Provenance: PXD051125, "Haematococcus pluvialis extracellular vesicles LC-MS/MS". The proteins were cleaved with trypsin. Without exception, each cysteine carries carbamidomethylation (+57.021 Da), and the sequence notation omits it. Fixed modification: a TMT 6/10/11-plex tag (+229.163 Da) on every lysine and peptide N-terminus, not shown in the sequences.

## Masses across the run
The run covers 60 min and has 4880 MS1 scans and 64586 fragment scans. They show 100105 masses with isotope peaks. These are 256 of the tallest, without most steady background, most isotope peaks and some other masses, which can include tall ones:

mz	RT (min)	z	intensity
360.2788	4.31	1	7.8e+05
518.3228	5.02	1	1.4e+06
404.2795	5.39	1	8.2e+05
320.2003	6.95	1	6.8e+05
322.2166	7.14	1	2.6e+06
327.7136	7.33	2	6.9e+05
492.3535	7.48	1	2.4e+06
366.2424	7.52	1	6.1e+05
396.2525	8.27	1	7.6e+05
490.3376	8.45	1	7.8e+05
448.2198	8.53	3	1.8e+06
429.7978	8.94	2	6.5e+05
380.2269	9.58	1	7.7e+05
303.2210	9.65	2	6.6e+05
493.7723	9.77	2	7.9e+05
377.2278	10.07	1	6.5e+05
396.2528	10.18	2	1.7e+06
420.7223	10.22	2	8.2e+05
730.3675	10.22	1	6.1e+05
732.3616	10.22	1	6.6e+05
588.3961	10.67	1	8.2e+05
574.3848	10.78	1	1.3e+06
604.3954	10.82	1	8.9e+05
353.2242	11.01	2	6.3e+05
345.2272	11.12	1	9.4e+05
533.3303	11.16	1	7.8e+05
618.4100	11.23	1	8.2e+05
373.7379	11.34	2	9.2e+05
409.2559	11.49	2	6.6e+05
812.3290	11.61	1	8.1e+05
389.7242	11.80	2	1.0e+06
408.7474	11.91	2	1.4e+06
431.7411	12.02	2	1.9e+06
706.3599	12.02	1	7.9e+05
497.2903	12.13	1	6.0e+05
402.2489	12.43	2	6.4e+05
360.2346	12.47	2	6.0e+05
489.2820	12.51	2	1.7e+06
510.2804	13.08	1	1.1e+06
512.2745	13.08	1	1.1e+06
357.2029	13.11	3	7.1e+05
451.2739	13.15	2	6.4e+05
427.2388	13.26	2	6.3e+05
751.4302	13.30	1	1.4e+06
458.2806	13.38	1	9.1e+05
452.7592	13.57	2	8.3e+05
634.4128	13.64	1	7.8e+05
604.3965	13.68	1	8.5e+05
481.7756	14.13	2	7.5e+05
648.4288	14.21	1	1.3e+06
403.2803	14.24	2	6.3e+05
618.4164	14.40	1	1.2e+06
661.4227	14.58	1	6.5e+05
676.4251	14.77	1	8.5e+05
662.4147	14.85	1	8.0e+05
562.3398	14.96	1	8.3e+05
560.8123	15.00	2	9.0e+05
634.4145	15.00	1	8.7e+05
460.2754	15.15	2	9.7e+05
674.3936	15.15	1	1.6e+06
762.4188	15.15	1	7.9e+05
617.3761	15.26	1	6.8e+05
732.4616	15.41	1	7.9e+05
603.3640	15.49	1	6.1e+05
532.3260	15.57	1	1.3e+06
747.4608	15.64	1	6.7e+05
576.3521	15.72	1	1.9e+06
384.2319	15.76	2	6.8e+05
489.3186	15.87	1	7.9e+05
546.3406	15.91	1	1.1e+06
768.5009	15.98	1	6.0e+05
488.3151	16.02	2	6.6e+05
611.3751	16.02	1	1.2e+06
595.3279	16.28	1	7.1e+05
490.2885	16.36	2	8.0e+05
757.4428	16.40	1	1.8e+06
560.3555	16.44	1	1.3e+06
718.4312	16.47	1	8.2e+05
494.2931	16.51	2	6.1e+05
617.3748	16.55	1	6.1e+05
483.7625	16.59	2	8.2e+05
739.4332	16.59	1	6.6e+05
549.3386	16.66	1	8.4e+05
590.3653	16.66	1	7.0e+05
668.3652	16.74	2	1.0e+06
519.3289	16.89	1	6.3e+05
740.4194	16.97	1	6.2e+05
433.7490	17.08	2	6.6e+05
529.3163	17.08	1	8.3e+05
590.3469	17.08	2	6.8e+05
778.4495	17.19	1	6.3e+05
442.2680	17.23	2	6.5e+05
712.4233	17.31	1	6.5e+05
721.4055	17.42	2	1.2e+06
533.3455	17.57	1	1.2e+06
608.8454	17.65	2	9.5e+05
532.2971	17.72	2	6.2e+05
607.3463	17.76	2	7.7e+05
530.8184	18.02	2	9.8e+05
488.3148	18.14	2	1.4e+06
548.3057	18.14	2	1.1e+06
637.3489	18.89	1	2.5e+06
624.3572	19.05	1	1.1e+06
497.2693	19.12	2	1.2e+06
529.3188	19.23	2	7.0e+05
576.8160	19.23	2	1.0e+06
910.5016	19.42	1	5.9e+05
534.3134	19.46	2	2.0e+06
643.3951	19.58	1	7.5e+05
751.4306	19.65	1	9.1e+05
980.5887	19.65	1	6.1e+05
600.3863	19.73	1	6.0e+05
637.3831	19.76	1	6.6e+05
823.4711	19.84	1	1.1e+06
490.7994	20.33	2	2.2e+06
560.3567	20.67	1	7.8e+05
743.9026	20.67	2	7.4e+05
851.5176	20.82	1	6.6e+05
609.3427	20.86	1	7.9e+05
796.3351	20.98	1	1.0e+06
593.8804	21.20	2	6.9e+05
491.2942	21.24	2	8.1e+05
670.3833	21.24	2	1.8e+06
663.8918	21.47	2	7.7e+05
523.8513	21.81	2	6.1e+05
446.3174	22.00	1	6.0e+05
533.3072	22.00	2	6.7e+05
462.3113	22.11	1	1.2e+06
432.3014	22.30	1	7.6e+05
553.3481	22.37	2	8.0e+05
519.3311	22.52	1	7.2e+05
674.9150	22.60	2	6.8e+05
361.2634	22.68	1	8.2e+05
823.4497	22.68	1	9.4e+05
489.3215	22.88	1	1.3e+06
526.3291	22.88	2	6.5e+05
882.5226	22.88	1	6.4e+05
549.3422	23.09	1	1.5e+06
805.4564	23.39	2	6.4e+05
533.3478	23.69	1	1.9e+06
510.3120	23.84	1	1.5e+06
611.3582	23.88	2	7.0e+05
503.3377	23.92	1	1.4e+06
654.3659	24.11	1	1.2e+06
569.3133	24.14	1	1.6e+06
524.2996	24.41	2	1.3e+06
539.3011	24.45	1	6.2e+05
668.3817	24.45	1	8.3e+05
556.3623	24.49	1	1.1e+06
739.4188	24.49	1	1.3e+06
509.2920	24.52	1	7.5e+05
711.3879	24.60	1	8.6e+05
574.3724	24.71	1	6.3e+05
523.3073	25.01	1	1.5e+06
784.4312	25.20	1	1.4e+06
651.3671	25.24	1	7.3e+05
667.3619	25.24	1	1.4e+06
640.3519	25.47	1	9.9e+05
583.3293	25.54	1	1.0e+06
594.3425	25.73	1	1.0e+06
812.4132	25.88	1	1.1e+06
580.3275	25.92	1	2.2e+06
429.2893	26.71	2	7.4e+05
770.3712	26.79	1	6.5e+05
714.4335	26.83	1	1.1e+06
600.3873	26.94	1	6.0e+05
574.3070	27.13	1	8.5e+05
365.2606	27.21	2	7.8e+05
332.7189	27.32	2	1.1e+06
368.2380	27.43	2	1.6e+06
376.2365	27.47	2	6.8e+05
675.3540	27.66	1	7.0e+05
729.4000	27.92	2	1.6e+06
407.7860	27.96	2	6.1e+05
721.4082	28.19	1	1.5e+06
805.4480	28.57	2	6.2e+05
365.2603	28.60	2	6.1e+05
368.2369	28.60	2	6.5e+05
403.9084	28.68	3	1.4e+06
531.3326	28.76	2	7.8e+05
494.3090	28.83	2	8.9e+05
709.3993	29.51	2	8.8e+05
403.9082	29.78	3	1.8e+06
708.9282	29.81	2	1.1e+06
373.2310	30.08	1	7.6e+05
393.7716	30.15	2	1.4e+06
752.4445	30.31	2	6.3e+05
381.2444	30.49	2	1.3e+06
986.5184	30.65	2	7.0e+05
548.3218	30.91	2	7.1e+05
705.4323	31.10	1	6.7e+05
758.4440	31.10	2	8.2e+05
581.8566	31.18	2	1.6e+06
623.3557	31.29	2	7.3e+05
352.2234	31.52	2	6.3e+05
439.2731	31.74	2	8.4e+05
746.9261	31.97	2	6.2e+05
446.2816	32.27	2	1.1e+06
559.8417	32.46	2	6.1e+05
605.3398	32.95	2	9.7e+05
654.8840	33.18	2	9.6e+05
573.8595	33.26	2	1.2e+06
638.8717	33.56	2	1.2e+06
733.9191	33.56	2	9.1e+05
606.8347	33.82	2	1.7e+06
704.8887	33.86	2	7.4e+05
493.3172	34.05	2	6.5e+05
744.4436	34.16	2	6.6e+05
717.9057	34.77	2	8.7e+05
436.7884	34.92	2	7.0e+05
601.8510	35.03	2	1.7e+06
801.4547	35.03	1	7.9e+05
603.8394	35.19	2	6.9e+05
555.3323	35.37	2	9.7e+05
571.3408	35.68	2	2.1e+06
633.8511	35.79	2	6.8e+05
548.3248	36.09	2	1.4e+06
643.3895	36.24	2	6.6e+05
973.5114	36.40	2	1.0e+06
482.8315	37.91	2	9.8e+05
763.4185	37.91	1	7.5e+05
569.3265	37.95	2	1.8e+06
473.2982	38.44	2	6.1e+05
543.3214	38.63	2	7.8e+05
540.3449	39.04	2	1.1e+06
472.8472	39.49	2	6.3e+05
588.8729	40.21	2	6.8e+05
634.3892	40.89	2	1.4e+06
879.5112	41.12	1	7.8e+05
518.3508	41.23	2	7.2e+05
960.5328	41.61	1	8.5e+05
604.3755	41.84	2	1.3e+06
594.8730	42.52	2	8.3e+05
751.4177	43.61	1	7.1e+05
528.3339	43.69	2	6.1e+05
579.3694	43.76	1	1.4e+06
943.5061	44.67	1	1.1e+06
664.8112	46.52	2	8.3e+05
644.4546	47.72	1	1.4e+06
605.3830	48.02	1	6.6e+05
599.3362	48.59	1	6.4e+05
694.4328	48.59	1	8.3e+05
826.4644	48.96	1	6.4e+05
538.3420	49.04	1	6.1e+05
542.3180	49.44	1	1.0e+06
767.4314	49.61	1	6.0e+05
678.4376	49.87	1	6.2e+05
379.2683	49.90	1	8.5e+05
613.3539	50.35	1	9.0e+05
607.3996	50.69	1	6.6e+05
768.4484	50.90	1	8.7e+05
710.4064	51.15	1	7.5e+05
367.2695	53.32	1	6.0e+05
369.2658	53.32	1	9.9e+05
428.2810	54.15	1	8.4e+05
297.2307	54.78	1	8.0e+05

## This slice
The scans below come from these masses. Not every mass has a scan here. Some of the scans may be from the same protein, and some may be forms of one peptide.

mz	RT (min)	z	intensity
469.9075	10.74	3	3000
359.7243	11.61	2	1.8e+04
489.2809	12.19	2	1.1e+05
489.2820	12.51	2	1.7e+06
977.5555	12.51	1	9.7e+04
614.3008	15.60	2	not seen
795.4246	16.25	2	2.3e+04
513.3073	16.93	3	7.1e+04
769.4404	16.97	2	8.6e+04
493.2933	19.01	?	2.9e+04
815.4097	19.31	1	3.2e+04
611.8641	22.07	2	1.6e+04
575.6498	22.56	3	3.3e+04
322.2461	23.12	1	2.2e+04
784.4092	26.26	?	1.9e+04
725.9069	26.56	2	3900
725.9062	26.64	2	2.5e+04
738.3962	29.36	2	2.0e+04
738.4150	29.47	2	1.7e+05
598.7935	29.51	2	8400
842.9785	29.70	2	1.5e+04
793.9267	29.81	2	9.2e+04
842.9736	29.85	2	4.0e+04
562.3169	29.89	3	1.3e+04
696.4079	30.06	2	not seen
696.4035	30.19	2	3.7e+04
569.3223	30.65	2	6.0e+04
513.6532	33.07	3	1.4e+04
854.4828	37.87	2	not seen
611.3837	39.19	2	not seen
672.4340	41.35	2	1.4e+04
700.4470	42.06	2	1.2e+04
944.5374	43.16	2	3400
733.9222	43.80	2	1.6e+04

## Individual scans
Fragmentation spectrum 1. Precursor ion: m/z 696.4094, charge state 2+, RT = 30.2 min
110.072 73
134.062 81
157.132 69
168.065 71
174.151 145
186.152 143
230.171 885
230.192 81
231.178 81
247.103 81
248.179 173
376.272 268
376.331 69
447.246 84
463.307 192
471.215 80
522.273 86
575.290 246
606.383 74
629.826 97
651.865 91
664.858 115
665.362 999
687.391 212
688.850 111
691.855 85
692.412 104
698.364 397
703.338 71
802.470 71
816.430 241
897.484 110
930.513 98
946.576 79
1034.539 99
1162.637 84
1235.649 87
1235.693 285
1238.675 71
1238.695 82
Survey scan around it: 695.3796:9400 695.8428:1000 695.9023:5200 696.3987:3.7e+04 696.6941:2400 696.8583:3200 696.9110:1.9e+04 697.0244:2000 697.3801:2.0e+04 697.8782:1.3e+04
Assignment: DTEQLISK (prob. 0.98)
Fragment annotation: 230.171 (intact tag), 376.272 (y1+), 463.307 (y2+), 575.290 (b3+), 703.338 (b4+), 816.430 (b5+), 946.576 (y6+)

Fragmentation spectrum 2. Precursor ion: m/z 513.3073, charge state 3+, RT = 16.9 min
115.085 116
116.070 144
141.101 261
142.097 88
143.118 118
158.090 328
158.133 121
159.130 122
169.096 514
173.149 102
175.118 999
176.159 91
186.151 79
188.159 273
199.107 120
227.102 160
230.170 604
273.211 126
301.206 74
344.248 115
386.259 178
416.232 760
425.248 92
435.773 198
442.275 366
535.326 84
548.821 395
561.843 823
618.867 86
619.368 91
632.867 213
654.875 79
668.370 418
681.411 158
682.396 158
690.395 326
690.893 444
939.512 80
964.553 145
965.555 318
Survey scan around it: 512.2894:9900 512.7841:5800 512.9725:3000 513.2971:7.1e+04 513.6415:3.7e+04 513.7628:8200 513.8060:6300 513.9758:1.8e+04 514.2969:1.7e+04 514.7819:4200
Assignment: ADPKPEPAVR (prob. 0.99)
Fragment annotation: 141.101 (PA-CO internal), 158.090 (y1-NH3+), 169.096 (PA internal), 175.118 (y1+), 199.107 (PE-CO internal), 227.102 (PE internal), 230.170 (intact tag), 273.211 (a1+), 301.206 (b1+), 416.232 (b2+), 425.248 (y4-NH3+), 435.773 (b4++), 442.275 (y4+), 548.821 (b6++), 561.843 (y8++), 632.867 (b8++), 668.370 (y6+), 681.411 (PKPE internal), 682.396 (b9++)

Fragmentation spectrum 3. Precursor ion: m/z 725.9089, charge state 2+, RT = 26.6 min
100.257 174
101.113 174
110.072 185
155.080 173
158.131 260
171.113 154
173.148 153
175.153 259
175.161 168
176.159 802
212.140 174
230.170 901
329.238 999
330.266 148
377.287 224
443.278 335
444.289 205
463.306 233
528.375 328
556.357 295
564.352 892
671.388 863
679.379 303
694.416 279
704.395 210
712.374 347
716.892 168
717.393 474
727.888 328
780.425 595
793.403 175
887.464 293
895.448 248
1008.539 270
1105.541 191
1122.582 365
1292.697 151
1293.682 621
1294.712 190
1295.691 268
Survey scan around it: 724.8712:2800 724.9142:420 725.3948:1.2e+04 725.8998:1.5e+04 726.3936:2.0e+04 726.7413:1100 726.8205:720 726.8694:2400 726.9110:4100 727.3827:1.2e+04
Assignment: VNIDTDTSK (prob. 0.99)
Fragment annotation: 230.170 (intact tag), 329.238 (b1+), 443.278 (b2+), 463.306 (y2+), 528.375 (a3+), 556.357 (b3+), 564.352 (y3+), 671.388 (b4+), 679.379 (y4+), 716.892 (precursor-H2O++), 717.393 (precursor-NH3++), 780.425 (y5+), 887.464 (b6+), 895.448 (y6+), 1008.539 (y7+), 1105.541 (y8-NH3+), 1122.582 (y8+)

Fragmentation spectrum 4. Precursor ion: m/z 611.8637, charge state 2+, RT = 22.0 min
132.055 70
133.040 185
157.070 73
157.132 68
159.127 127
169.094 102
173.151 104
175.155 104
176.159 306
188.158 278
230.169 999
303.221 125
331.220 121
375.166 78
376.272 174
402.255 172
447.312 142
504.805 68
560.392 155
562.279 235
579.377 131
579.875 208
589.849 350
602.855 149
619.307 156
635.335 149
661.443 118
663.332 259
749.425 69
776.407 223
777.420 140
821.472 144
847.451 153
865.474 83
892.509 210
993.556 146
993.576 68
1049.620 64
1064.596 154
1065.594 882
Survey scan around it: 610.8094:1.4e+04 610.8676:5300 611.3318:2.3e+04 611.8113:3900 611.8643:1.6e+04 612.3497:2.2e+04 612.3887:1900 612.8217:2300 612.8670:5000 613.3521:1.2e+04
Assignment: TACTLAK (prob. 0.99)
Fragment annotation: 230.169 (intact tag), 303.221 (a1+), 331.220 (b1+), 375.166 (CTL internal), 376.272 (y1+), 402.255 (b2+), 447.312 (y2+), 560.392 (y3+), 562.279 (b3+), 602.855 (precursor-H2O++), 635.335 (a4+), 661.443 (y4+), 663.332 (b4+), 776.407 (b5+), 821.472 (y5+), 847.451 (b6+), 892.509 (y6+)

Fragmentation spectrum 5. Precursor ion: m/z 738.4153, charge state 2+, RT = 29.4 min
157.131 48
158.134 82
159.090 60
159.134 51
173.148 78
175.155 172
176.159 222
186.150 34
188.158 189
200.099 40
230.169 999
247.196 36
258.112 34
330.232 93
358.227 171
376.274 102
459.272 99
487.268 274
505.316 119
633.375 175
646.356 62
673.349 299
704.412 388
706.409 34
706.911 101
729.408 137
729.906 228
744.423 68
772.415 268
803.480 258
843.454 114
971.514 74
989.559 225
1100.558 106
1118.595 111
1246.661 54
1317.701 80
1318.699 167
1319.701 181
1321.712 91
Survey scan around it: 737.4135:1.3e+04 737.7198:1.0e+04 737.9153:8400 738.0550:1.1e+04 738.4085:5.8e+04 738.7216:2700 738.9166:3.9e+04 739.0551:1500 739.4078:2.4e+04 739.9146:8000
Assignment: QEWVAQEK (prob. 0.99)
Fragment annotation: 159.090 (immonium W), 230.169 (intact tag), 330.232 (a1+), 358.227 (b1+), 376.274 (y1+), 459.272 (a2+), 487.268 (b2+), 505.316 (y2+), 633.375 (y3+), 673.349 (b3+), 704.412 (y4+), 729.408 (precursor-H2O++), 729.906 (precursor-NH3++), 744.423 (a4+), 772.415 (b4+), 803.480 (y5+), 843.454 (b5+), 971.514 (b6+), 989.559 (y6+), 1100.558 (b7+), 1118.595 (y7+)

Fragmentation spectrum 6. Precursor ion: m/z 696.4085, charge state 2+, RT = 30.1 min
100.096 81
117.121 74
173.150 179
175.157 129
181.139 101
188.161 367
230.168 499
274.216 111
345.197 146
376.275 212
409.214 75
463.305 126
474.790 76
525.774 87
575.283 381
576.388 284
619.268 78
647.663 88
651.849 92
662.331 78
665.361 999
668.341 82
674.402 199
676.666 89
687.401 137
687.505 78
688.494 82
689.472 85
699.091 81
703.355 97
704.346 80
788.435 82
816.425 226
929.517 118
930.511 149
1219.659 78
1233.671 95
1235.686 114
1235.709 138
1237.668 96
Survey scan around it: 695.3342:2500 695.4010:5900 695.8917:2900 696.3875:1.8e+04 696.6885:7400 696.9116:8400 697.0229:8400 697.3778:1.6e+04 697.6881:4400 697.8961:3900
Same precursor as scan 1 and at about the same time. Recurring here: that scan's b3+, b5+, y1+ and y2+.
Assignment: DTEQLISK (prob. 0.99)
Fragment annotation: 230.168 (intact tag), 345.197 (b1+), 376.275 (y1+), 463.305 (y2+), 575.283 (b3+), 576.388 (y3+), 687.401 (precursor-H2O++), 689.472 (y4+), 788.435 (a5+), 816.425 (b5+), 929.517 (b6+)

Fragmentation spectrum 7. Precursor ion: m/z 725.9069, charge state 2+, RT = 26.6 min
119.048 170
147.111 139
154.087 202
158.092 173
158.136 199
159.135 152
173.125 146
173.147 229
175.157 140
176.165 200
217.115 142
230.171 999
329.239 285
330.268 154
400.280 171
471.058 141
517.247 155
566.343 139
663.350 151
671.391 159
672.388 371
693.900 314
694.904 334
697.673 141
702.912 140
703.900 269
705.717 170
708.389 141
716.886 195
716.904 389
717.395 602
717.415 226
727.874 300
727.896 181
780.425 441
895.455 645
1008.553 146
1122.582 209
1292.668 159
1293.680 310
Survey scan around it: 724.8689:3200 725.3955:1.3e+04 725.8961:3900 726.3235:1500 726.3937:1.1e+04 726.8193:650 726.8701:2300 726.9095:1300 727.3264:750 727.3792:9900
Same precursor as scan 3 and at about the same time. The peaks in common include that scan's b1+, b4+, y5+, y6+ and y8+.
Assignment: VNIDTDTSK (prob. 0.98)
Fragment annotation: 230.171 (intact tag), 329.239 (b1+), 671.391 (b4+), 716.904 (precursor-H2O++), 717.395 (precursor-NH3++), 780.425 (y5+), 895.455 (y6+), 1122.582 (y8+)

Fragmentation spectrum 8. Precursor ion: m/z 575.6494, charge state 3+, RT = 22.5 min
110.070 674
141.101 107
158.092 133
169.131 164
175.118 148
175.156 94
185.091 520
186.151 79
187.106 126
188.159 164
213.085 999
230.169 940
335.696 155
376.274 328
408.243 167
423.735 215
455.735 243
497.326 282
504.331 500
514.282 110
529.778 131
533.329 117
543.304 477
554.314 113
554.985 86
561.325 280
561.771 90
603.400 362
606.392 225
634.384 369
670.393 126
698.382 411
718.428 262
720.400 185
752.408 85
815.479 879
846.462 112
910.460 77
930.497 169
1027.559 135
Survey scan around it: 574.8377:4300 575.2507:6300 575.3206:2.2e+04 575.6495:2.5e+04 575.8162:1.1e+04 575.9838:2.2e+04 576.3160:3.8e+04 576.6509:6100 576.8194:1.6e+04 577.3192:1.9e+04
Assignment: LM[+15.9949]AHPDPDVQK (prob. 0.99)
Fragment annotation: 110.070 (immonium H), 185.091 (PD-CO internal), 213.085 (PD internal), 230.169 (intact tag), 376.274 (y1+), 408.243 (y5++), 455.735 (b6++), 497.326 (b3-CH4SO+), 504.331 (y2+), 514.282 (y7++), 533.329 (a3+), 554.314 (precursor-CH4SO+++), 561.325 (b3+), 561.771 (b8++), 603.400 (y3+), 634.384 (b4-CH4SO+), 698.382 (b4+), 718.428 (y4+), 815.479 (y5+), 846.462 (b6-CH4SO+), 910.460 (b6+), 930.497 (y6+), 1027.559 (y7+)

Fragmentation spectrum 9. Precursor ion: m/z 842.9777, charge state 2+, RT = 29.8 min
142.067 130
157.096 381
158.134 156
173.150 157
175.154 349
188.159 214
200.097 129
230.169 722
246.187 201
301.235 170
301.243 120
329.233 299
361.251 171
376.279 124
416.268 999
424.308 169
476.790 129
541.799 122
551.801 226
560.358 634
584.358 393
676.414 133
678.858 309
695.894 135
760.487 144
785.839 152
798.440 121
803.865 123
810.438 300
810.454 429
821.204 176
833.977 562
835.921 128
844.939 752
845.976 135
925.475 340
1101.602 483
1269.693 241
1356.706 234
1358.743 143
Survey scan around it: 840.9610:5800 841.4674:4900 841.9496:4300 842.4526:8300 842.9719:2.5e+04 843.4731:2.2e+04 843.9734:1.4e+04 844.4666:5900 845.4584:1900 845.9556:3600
Assignment: VSPAPEDLSPSK (prob. 0.99)
Fragment annotation: 230.169 (intact tag), 301.243 (a1+), 329.233 (b1+), 376.279 (y1+), 416.268 (b2+), 560.358 (y3+), 584.358 (b4+), 678.858 (y11++), 760.487 (y5+), 810.454 (b6+), 833.977 (precursor-H2O++), 925.475 (b7+), 1101.602 (y8+), 1269.693 (y10+), 1356.706 (y11+)

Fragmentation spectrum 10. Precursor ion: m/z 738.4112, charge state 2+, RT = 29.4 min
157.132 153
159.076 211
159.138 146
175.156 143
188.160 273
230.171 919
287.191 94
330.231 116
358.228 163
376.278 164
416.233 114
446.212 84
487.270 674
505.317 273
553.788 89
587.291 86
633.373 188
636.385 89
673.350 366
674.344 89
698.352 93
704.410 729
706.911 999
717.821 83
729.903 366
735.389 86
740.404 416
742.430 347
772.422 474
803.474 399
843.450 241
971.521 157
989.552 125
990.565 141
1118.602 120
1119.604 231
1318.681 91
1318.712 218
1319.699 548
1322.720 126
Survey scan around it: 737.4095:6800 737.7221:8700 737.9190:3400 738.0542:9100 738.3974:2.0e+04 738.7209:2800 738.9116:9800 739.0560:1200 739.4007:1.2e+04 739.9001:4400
Same precursor as scan 5 and at about the same time. Recurring here: that scan's b6+, y1+, y2+, y3+, y4+, y5+, y6+ and y7+.
Assignment: QEWVAQEK (prob. 0.99)
Fragment annotation: 230.171 (intact tag), 330.231 (a1+), 358.228 (b1+), 376.278 (y1+), 487.270 (b2+), 505.317 (y2+), 633.373 (y3+), 673.350 (b3+), 704.410 (y4+), 729.903 (precursor-NH3++), 772.422 (b4+), 803.474 (y5+), 843.450 (b5+), 971.521 (b6+), 989.552 (y6+), 1118.602 (y7+)

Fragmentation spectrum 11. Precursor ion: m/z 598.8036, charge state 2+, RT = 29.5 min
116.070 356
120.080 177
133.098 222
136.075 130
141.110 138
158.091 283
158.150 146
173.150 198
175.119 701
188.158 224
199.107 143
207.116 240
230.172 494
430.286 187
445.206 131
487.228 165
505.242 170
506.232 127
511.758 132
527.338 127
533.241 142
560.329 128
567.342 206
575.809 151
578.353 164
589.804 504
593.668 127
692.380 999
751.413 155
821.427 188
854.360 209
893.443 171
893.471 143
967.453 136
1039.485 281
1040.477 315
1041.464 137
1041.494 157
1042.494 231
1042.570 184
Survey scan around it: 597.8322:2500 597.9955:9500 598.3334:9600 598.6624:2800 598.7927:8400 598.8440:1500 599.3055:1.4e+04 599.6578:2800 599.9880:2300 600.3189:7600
Assignment: LSFDSNER (prob. 0.95)
Fragment annotation: 120.080 (immonium F), 158.091 (y1-NH3+), 175.119 (y1+), 430.286 (b2+), 487.228 (y4-H2O+), 505.242 (y4+), 589.804 (precursor-H2O++), 692.380 (b4+), 854.360 (y7+), 893.443 (b6+)

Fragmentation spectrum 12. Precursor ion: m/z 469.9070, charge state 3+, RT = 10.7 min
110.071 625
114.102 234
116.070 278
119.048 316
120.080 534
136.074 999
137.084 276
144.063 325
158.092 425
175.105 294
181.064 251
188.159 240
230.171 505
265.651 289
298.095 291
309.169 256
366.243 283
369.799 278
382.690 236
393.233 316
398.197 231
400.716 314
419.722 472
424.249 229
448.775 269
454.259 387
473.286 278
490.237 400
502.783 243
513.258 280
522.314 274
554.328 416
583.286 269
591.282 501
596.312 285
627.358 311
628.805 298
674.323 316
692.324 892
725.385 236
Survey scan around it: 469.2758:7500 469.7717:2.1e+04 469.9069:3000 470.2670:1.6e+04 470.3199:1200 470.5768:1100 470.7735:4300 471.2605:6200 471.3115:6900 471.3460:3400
Assignment: YHSVTTSNGGR (prob. 0.99)
Fragment annotation: 110.071 (immonium H), 136.074 (immonium Y), 158.092 (y1-NH3+), 230.171 (intact tag), 265.651 (b2++), 309.169 (b3++), 393.233 (b1+), 490.237 (y5+), 591.282 (y6+), 674.323 (y7-H2O+), 692.324 (y7+)

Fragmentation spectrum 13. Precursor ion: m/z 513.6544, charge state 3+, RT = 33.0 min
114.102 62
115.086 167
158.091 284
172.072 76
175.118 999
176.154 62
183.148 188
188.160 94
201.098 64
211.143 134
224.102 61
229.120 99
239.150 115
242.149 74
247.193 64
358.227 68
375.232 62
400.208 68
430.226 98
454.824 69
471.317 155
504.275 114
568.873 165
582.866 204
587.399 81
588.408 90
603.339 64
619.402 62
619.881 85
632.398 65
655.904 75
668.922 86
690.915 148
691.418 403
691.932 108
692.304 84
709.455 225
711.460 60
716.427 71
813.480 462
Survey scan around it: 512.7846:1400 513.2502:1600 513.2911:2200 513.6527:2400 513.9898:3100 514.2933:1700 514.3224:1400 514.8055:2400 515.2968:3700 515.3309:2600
Assignment: AGIVRPLVEVTR (prob. 0.99)
Fragment annotation: 158.091 (y1-NH3+), 175.118 (y1+), 183.148 (PL-CO internal), 211.143 (PL internal), 358.227 (b2+), 375.232 (y3+), 504.275 (y4+), 582.866 (b9++), 603.339 (y5+), 619.881 (y11++), 632.398 (b10++), 709.455 (b5-NH3+), 716.427 (y6+), 813.480 (y7+)

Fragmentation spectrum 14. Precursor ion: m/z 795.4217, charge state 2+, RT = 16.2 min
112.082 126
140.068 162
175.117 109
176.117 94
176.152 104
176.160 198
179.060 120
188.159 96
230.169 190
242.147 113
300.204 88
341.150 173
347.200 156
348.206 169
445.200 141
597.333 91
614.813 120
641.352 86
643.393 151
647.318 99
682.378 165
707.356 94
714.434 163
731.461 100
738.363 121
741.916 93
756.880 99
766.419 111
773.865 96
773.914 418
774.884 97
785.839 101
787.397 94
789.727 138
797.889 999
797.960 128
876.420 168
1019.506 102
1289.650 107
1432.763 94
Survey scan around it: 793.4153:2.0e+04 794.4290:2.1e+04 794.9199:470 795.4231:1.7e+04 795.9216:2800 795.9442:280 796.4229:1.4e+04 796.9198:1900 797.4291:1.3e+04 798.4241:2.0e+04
Assignment: AATVAAQTQGDATR (prob. 0.90)
Fragment annotation: 175.117 (y1+), 230.169 (intact tag), 347.200 (y3+), 445.200 (y4-NH3+), 643.393 (b5+), 647.318 (y6+), 714.434 (b6+), 876.420 (y8+), 1289.650 (y13+)

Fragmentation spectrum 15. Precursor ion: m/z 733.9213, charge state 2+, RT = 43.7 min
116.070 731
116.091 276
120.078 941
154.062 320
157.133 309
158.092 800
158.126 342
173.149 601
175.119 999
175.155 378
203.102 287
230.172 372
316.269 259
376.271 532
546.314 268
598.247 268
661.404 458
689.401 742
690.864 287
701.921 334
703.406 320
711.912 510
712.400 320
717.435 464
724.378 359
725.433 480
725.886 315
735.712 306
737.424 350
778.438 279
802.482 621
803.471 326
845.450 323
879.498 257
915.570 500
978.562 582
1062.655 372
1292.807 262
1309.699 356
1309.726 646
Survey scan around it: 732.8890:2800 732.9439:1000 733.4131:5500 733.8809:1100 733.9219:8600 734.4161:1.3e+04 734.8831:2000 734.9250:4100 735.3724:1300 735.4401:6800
Assignment: TGTTVLLFTER (prob. 0.99)
Fragment annotation: 158.092 (y1-NH3+), 175.119 (y1+), 230.172 (intact tag), 661.404 (a5+), 689.401 (b5+), 778.438 (y6+), 802.482 (b6+), 915.570 (b7+), 978.562 (y8+)

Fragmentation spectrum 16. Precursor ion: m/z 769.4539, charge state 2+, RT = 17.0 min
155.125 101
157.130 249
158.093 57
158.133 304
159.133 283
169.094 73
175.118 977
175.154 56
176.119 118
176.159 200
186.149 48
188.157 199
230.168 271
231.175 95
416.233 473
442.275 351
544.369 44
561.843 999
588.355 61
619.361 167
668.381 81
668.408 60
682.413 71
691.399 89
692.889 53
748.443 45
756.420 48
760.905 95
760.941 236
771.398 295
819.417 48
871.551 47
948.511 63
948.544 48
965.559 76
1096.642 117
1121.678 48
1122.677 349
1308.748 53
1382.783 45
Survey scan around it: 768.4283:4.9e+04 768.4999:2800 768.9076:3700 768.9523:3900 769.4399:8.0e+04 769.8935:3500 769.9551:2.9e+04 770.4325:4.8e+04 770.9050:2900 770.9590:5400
Same neutral mass as scan 2, at another charge and at about the same time. The peaks in common include scan 2's b2+, y1+, y4+ and y8++.
Assignment: ADPKPEPAVR (prob. 0.99)
Fragment annotation: 158.093 (y1-NH3+), 175.118 (y1+), 230.168 (intact tag), 416.233 (b2+), 442.275 (y4+), 561.843 (y8++), 619.361 (y9++), 760.941 (precursor-NH3++), 1096.642 (b6+), 1122.677 (y8+)

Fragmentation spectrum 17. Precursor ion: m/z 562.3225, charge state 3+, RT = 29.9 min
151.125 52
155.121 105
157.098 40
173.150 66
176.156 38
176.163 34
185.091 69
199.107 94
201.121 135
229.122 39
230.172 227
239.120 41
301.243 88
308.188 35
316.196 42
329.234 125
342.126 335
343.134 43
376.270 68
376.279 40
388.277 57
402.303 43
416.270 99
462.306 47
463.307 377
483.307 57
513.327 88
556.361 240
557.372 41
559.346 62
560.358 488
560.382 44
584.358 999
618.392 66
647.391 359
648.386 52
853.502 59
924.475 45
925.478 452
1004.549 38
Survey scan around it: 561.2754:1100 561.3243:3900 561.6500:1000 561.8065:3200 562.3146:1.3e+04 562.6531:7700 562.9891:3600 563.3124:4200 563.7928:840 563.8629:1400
The same neutral mass as scan 9, in a different charge state and at about the same time. Recurring here: that scan's b1+, b2+, b4+, b7+, y1+ and y3+.
Assignment: VSPAPEDLSPSK (prob. 0.99)
Fragment annotation: 157.098 (SP-CO internal), 185.091 (SP internal), 201.121 (LS internal), 230.172 (intact tag), 301.243 (a1+), 329.234 (b1+), 342.126 (PED internal), 376.279 (y1+), 388.277 (a2+), 416.270 (b2+), 463.307 (y2+), 513.327 (b3+), 556.361 (a4+), 560.358 (y3+), 584.358 (b4+), 647.391 (y4+), 925.478 (b7+), 1004.549 (y7+)

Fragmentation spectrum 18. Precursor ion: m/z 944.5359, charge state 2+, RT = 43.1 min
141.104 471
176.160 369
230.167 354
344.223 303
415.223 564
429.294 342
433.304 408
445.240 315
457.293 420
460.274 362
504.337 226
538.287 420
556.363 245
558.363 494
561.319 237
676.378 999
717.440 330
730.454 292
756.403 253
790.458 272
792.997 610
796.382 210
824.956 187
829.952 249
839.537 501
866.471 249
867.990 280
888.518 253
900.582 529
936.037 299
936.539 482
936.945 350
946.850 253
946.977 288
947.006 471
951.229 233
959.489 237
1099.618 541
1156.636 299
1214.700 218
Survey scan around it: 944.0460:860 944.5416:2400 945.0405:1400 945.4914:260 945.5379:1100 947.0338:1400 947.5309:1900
Assignment: NLVCNGLVLAGDGK (prob. 0.90)
Fragment annotation: 230.167 (intact tag), 429.294 (a2+), 433.304 (y2+), 457.293 (b2+), 556.363 (b3+), 676.378 (y5+), 888.518 (y7+), 936.037 (precursor-NH3++), 936.539 (precursor-NH3++ isotope), 1099.618 (b8+)

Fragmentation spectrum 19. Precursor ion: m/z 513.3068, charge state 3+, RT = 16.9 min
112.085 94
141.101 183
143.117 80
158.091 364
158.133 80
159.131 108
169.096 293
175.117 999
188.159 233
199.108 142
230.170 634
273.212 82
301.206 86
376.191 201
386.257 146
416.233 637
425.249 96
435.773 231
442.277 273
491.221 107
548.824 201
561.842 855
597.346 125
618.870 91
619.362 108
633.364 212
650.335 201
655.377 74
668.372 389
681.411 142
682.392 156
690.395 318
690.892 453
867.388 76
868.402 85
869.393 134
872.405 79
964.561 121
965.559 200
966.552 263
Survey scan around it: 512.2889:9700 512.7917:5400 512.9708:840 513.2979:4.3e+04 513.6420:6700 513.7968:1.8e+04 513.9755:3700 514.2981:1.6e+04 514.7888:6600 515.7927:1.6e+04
The same precursor as scan 2 and at about the same time. Recurring here: that scan's b2+, b4++, b6++, b9++, y1+, y4+, y6+ and y8++.
Assignment: ADPKPEPAVR (prob. 0.99)
Fragment annotation: 112.085 (immonium R-NH3), 141.101 (PA-CO internal), 158.091 (y1-NH3+), 169.096 (PA internal), 175.117 (y1+), 230.170 (intact tag), 273.212 (a1+), 301.206 (b1+), 416.233 (b2+), 425.249 (y4-NH3+), 435.773 (b4++), 442.277 (y4+), 548.824 (b6++), 561.842 (y8++), 597.346 (b7++), 619.362 (y9++), 668.372 (y6+), 681.411 (PKPE internal), 682.392 (b9++)

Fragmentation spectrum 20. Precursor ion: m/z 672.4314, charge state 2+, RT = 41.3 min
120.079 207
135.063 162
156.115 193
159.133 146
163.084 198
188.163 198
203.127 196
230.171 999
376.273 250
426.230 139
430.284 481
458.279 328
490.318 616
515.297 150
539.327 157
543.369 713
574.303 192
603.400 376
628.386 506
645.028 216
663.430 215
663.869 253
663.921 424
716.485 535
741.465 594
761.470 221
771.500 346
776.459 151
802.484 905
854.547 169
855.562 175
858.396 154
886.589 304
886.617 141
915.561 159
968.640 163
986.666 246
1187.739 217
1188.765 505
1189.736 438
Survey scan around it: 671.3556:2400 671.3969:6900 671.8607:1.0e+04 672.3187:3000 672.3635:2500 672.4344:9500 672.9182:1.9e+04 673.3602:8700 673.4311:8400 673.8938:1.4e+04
Assignment: EVGLLINK (prob. 0.99)
Fragment annotation: 230.171 (intact tag), 376.273 (y1+), 430.284 (a2+), 458.279 (b2+), 490.318 (y2+), 515.297 (b3+), 603.400 (y3+), 628.386 (b4+), 663.430 (precursor-H2O++), 663.921 (precursor-NH3++), 716.485 (y4+), 741.465 (b5+), 854.547 (b6+), 886.589 (y6+), 968.640 (y7-NH3+)

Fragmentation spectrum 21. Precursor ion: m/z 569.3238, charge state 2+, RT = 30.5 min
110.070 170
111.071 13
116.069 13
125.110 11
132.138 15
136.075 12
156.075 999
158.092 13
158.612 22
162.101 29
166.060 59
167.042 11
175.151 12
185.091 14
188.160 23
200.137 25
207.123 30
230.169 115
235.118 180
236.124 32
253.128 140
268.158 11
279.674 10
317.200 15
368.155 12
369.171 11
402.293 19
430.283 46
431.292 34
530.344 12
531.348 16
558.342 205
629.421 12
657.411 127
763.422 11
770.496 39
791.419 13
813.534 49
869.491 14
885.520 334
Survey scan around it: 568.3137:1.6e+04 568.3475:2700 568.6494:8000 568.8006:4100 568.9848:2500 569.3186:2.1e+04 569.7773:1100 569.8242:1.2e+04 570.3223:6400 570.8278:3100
Assignment: SLQVIDPH (prob. 0.99)
Fragment annotation: 110.070 (immonium H), 156.075 (y1+), 230.169 (intact tag), 235.118 (y2-H2O+), 253.128 (y2+), 317.200 (b1+), 368.155 (y3+), 402.293 (a2+), 430.283 (b2+), 530.344 (a3+), 558.342 (b3+), 657.411 (b4+), 770.496 (b5+), 885.520 (b6+)

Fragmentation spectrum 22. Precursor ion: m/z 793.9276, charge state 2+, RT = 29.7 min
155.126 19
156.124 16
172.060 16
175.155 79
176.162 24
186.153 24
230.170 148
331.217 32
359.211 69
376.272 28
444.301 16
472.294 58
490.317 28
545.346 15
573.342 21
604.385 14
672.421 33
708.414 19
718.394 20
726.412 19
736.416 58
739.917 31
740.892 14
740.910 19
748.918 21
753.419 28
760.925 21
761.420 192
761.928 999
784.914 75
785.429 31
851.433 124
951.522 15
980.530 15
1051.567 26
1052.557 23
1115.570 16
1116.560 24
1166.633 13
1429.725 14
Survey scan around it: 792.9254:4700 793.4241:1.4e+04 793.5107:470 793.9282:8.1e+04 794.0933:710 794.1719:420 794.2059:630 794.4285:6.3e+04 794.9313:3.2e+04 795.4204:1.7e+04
Assignment: EITYDM[+15.9949]VNK (prob. 0.99)
Fragment annotation: 230.170 (intact tag), 331.217 (a1+), 359.211 (b1+), 376.272 (y1+), 444.301 (a2+), 472.294 (b2+), 490.317 (y2+), 545.346 (a3+), 573.342 (b3+), 672.421 (y4-CH4SO+), 718.394 (b4-H2O+), 761.928 (precursor-CH4SO++), 784.914 (precursor-H2O++), 851.433 (b5+), 1115.570 (y7+)

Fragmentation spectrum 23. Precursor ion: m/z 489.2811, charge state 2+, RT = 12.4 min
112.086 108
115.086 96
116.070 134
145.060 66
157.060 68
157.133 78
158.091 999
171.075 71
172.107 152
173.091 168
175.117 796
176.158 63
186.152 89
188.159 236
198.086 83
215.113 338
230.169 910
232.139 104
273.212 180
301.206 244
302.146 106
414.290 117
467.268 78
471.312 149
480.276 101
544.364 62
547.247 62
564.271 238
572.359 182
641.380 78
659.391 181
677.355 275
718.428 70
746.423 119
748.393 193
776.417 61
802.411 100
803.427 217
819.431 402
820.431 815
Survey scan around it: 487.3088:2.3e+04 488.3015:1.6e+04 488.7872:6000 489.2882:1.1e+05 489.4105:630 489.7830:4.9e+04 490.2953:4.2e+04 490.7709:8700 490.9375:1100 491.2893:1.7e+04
Assignment: AIGTSSGR (prob. 0.99)
Fragment annotation: 112.086 (immonium R-NH3), 145.060 (SG internal), 158.091 (y1-NH3+), 175.117 (y1+), 215.113 (y2-NH3+), 230.169 (intact tag), 232.139 (y2+), 273.212 (a1+), 301.206 (b1+), 302.146 (y3-NH3+), 414.290 (b2+), 471.312 (b3+), 480.276 (precursor-H2O++), 544.364 (a4+), 547.247 (y6-NH3+), 564.271 (y6+), 572.359 (b4+), 641.380 (b5-H2O+), 659.391 (b5+), 677.355 (y7+), 718.428 (a6+), 746.423 (b6+)

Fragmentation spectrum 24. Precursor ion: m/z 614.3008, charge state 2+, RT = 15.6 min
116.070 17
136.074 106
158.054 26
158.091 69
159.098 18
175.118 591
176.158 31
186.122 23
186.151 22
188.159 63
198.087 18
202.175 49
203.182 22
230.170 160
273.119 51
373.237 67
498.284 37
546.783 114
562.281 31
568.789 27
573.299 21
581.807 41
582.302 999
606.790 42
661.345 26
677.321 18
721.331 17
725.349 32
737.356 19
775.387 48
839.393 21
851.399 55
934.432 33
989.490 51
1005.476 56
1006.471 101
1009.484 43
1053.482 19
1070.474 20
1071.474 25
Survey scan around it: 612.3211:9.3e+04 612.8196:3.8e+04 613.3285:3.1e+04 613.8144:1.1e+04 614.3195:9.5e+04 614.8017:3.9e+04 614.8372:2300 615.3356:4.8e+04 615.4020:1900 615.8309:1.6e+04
Assignment: M[+15.9949]NAYNVDR (prob. 0.99)
Fragment annotation: 136.074 (immonium Y), 158.091 (y1-NH3+), 175.118 (y1+), 230.170 (intact tag), 273.119 (y2-NH3+), 498.284 (b3-CH4SO+), 562.281 (b3+), 582.302 (precursor-CH4SO++), 661.345 (b4-CH4SO+), 725.349 (b4+), 737.356 (y6+), 775.387 (b5-CH4SO+), 839.393 (b5+), 851.399 (y7+), 989.490 (b7-CH4SO+), 1053.482 (b7+)

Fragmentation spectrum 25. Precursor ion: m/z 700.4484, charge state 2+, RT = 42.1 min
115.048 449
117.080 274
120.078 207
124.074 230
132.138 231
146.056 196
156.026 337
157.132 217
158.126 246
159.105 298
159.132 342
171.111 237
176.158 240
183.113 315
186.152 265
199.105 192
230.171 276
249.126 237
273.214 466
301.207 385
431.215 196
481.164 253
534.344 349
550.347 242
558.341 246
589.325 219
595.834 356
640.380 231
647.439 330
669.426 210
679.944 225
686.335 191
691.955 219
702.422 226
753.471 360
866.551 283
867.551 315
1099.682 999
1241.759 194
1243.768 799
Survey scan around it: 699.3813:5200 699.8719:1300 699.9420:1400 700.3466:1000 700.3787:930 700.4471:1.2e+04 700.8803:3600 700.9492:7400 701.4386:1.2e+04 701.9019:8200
Assignment: APEILLGTK (prob. 0.95)
Fragment annotation: 230.171 (intact tag), 273.214 (a1+), 301.207 (b1+), 534.344 (y3+), 550.347 (y8++), 640.380 (b4+), 647.439 (y4+), 753.471 (b5+), 866.551 (b6+), 867.551 (b6+ isotope), 1099.682 (y8+)

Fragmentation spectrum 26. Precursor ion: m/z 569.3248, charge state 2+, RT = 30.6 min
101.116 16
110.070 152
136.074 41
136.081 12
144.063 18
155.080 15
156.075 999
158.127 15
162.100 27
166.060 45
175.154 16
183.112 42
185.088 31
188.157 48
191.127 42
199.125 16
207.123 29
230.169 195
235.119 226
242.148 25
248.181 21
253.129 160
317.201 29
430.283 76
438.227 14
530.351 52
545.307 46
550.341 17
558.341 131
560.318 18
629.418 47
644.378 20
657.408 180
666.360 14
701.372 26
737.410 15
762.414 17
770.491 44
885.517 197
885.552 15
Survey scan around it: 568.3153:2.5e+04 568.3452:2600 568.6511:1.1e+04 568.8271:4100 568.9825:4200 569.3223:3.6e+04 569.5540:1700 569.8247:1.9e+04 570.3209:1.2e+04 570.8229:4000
The same precursor as scan 21 and at about the same time. The peaks in common include scan 21's b1+, b2+, b3+, b4+, b5+, b6+, y1+ and y2+.
Assignment: SLQVIDPH (prob. 0.99)
Fragment annotation: 110.070 (immonium H), 156.075 (y1+), 230.169 (intact tag), 235.119 (y2-H2O+), 242.148 (LQ internal), 253.129 (y2+), 317.201 (b1+), 430.283 (b2+), 530.351 (a3+), 558.341 (b3+), 560.318 (precursor-H2O++), 629.418 (a4+), 657.408 (b4+), 770.491 (b5+), 885.517 (b6+)

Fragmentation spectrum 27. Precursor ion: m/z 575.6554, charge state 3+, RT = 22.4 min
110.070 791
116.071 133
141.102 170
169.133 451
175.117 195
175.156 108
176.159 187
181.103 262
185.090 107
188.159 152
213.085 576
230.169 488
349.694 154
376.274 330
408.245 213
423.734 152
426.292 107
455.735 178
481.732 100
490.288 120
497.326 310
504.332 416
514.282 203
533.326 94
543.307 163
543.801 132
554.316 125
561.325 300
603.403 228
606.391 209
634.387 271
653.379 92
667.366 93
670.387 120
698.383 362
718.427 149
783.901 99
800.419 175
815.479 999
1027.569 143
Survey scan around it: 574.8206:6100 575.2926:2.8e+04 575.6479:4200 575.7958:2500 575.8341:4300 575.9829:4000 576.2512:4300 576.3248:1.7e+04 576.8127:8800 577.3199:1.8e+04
Same precursor as scan 8 and at about the same time. Shared peaks include that scan's b6++, y1+, y2+, y3+, y4+, y5+, y5++ and y7++.
Assignment: LM[+15.9949]AHPDPDVQK (prob. 0.90)
Fragment annotation: 110.070 (immonium H), 185.090 (PD-CO internal), 213.085 (PD internal), 230.169 (intact tag), 349.694 (b4++), 376.274 (y1+), 408.245 (y5++), 426.292 (b2-CH4SO+), 455.735 (b6++), 490.288 (b2+), 497.326 (b3-CH4SO+), 504.332 (y2+), 514.282 (y7++), 533.326 (a3+), 554.316 (precursor-CH4SO+++), 561.325 (b3+), 603.403 (y3+), 634.387 (b4-CH4SO+), 670.387 (a4+), 698.383 (b4+), 718.427 (y4+), 815.479 (y5+)

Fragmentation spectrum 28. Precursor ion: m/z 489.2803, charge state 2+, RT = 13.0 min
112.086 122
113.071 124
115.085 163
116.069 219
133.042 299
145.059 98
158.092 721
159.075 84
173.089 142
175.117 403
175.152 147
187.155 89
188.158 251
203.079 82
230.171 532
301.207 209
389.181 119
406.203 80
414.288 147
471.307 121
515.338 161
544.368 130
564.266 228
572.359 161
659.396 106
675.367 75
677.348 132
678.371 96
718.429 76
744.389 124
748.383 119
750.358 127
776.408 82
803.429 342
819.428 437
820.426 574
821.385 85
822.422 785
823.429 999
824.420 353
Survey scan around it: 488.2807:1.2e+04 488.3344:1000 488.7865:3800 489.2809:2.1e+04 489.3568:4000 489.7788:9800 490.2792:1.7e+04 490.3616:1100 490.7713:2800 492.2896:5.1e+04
Same precursor as scan 23. Shared peaks include that scan's b1+, b2+, b3+, b4+, b5+, y1+, y6+ and y7+.
Assignment: AIGTSSGR (prob. 0.99)
Fragment annotation: 112.086 (immonium R-NH3), 158.092 (y1-NH3+), 175.117 (y1+), 301.207 (b1+), 389.181 (y4-NH3+), 406.203 (y4+), 414.288 (b2+), 471.307 (b3+), 564.266 (y6+), 572.359 (b4+), 659.396 (b5+), 677.348 (y7+), 803.429 (b7+)

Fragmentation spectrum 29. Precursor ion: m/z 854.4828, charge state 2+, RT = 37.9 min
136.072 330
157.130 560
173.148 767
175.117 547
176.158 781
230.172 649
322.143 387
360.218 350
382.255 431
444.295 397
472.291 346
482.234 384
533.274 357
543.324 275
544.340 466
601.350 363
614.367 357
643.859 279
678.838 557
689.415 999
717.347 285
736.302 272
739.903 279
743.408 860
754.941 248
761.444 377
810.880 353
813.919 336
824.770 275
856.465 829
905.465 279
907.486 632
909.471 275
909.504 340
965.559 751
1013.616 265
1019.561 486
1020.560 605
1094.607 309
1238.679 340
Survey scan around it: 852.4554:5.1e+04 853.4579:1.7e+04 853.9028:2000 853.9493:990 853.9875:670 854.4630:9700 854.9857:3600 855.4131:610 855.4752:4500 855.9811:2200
Assignment: ELAAEYIANQK (prob. 0.99)
Fragment annotation: 444.295 (a2+), 472.291 (b2+), 543.324 (b3+), 601.350 (y3-NH3+), 614.367 (b4+), 689.415 (y4+), 743.408 (b5+), 965.559 (y6+), 1019.561 (b7+), 1020.560 (b7+ isotope), 1094.607 (y7+)

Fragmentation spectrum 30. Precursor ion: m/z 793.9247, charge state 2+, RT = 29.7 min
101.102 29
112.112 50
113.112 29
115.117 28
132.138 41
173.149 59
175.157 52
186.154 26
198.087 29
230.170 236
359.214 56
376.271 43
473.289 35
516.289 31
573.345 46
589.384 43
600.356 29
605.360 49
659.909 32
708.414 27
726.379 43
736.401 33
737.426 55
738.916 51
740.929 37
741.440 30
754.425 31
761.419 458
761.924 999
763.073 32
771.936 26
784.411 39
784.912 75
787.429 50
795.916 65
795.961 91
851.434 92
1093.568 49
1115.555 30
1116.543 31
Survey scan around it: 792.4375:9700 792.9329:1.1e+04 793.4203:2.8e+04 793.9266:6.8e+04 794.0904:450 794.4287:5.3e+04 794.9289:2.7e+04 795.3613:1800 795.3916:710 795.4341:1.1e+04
Same precursor as scan 22 and at about the same time. Shared peaks include that scan's b1+, b3+, b5+, y1+ and y7+.
Assignment: EITYDM[+15.9949]VNK (prob. 0.90)
Fragment annotation: 230.170 (intact tag), 359.214 (b1+), 376.271 (y1+), 473.289 (y2-NH3+), 573.345 (b3+), 589.384 (y3+), 708.414 (a4+), 736.401 (b4+), 761.924 (precursor-CH4SO++), 784.912 (precursor-H2O++), 851.434 (b5+), 1115.555 (y7+)

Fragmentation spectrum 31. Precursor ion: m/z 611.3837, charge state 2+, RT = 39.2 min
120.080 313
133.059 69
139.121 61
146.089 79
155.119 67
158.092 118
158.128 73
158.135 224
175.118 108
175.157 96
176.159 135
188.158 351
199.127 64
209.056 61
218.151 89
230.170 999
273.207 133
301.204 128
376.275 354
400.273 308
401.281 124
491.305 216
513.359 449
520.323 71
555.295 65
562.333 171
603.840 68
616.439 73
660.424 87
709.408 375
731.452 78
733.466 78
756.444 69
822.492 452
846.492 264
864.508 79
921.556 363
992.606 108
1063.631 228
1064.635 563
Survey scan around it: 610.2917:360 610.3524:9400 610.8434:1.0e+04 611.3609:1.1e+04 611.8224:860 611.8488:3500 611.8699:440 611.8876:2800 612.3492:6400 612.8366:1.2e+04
Assignment: AVLFADK (prob. 0.99)
Fragment annotation: 120.080 (immonium F), 230.170 (intact tag), 301.204 (b1+), 376.275 (y1+), 400.273 (b2+), 491.305 (y2+), 513.359 (b3+), 562.333 (y3+), 660.424 (b4+), 709.408 (y4+), 731.452 (b5+), 822.492 (y5+), 846.492 (b6+), 921.556 (y6+)

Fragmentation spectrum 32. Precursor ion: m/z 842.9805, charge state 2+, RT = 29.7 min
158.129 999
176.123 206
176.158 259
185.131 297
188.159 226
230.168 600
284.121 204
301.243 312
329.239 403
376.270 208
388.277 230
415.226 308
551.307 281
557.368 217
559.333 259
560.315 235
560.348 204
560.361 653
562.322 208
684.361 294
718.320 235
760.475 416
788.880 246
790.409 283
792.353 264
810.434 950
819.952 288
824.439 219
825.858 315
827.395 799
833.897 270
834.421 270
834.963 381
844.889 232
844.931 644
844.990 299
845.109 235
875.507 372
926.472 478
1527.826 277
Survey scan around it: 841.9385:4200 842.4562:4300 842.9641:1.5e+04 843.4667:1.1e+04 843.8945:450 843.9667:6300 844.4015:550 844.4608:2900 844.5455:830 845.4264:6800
The same neutral mass as scan 17, in a different charge state and at about the same time. Shared peaks include that scan's b1+, y1+ and y3+.
Assignment: VSPAPEDLSPSK (prob. 0.99)
Fragment annotation: 301.243 (a1+), 329.239 (b1+), 376.270 (y1+), 388.277 (a2+), 551.307 (y8++), 560.361 (y3+), 760.475 (y5+), 875.507 (y6+)

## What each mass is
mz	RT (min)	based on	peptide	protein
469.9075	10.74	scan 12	YHSVTTSNGGR	PBP_domain domain-containing protein (A0A699YL73)
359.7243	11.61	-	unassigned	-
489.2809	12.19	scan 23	AIGTSSGR	PBP_domain domain-containing protein (A0A699YL73)
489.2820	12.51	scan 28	AIGTSSGR	PBP_domain domain-containing protein (A0A699YL73)
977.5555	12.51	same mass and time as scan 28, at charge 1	AIGTSSGR	PBP_domain domain-containing protein (A0A699YL73)
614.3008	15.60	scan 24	M[+15.9949]NAYNVDR	PBP_domain domain-containing protein (A0A699YL73)
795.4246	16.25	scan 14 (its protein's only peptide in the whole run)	AATVAAQTQGDATR	DNA mismatch repair protein (A0A699YFY8) (rests on one peptide)
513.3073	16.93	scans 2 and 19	ADPKPEPAVR	Component of cytosolic 80S ribosome and 60S large subunit (A0A699ZU95)
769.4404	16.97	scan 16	ADPKPEPAVR	Component of cytosolic 80S ribosome and 60S large subunit (A0A699ZU95)
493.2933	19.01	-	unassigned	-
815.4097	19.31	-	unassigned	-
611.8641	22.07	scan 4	TACTLAK	PBP_domain domain-containing protein (A0A699YL73)
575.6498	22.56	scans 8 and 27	LM[+15.9949]AHPDPDVQK	V-type proton ATPase subunit H (A0A699YIU1)
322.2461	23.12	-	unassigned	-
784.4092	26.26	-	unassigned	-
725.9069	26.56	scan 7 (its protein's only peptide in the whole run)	VNIDTDTSK	Guanylate cyclase domain-containing protein (A0A699ZQQ5) (rests on one peptide)
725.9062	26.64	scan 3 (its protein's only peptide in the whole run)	VNIDTDTSK	Guanylate cyclase domain-containing protein (A0A699ZQQ5) (rests on one peptide)
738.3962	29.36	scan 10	QEWVAQEK	V-type proton ATPase subunit H (A0A699YIU1)
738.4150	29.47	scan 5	QEWVAQEK	V-type proton ATPase subunit H (A0A699YIU1)
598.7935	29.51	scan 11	LSFDSNER	TOG domain-containing protein (A0A699ZNH5)
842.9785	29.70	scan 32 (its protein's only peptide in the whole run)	VSPAPEDLSPSK	ClpB chaperone, Hsp100 family (A0A699YZZ4) (rests on one peptide)
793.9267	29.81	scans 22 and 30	EITYDM[+15.9949]VNK	eIF3 p110 (A0A699YJJ8)
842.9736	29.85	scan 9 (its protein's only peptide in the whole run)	VSPAPEDLSPSK	ClpB chaperone, Hsp100 family (A0A699YZZ4) (rests on one peptide)
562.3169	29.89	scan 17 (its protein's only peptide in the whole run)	VSPAPEDLSPSK	ClpB chaperone, Hsp100 family (A0A699YZZ4) (rests on one peptide)
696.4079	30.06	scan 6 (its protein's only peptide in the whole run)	DTEQLISK	Protein translocase subunit SecY (A0A699YBL5) (rests on one peptide)
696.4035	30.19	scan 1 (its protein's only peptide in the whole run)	DTEQLISK	Protein translocase subunit SecY (A0A699YBL5) (rests on one peptide)
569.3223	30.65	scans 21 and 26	SLQVIDPH	eIF3 p110 (A0A699YJJ8)
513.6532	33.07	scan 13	AGIVRPLVEVTR	V-type proton ATPase subunit H (A0A699YIU1)
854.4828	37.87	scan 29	ELAAEYIANQK	Component of cytosolic 80S ribosome and 60S large subunit (A0A699ZU95)
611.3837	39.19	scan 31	AVLFADK	eIF3 p110 (A0A699YJJ8)
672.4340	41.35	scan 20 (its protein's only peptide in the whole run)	EVGLLINK	BBS4 protein (A0A699YTS2) (rests on one peptide)
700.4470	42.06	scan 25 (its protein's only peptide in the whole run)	APEILLGTK	cyclin-dependent kinase (A0A699YZ48) (rests on one peptide)
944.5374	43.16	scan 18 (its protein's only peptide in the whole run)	NLVCNGLVLAGDGK	Aminoacyl-tRNA synthetase class Ia domain-containing protein (A0A6A0AA31) (rests on one peptide)
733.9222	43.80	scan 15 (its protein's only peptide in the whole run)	TGTTVLLFTER	RNA helicase (A0A699ZE62) (rests on one peptide)

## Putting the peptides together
- Scans 2, 16, 19 and 29: 2 peptides of Component of cytosolic 80S ribosome and 60S large subunit (HaLaN_23505, A0A699ZU95, Haematococcus lacustris). These scans cover residues 44-53 and 179-189 of its 224 residues.
- Scans 4, 12, 23, 24 and 28: 4 peptides of PBP_domain domain-containing protein (HaLaN_06440, A0A699YL73, Haematococcus lacustris). These scans cover residues 65-72, 123-133, 139-145 and 435-442 of its 500 residues.
- Scans 5, 8, 10, 13 and 27: 3 peptides of V-type proton ATPase subunit H (HaLaN_01477, A0A699YIU1, Haematococcus lacustris). These scans cover residues 37-44, 180-191 and 354-364 of its 388 residues.
- Scans 21, 22, 26, 30 and 31: 3 peptides of eIF3 p110 (HaLaN_05563, A0A699YJJ8, Haematococcus lacustris). These scans cover residues 17-25, 136-143 and 548-554 of its 587 residues.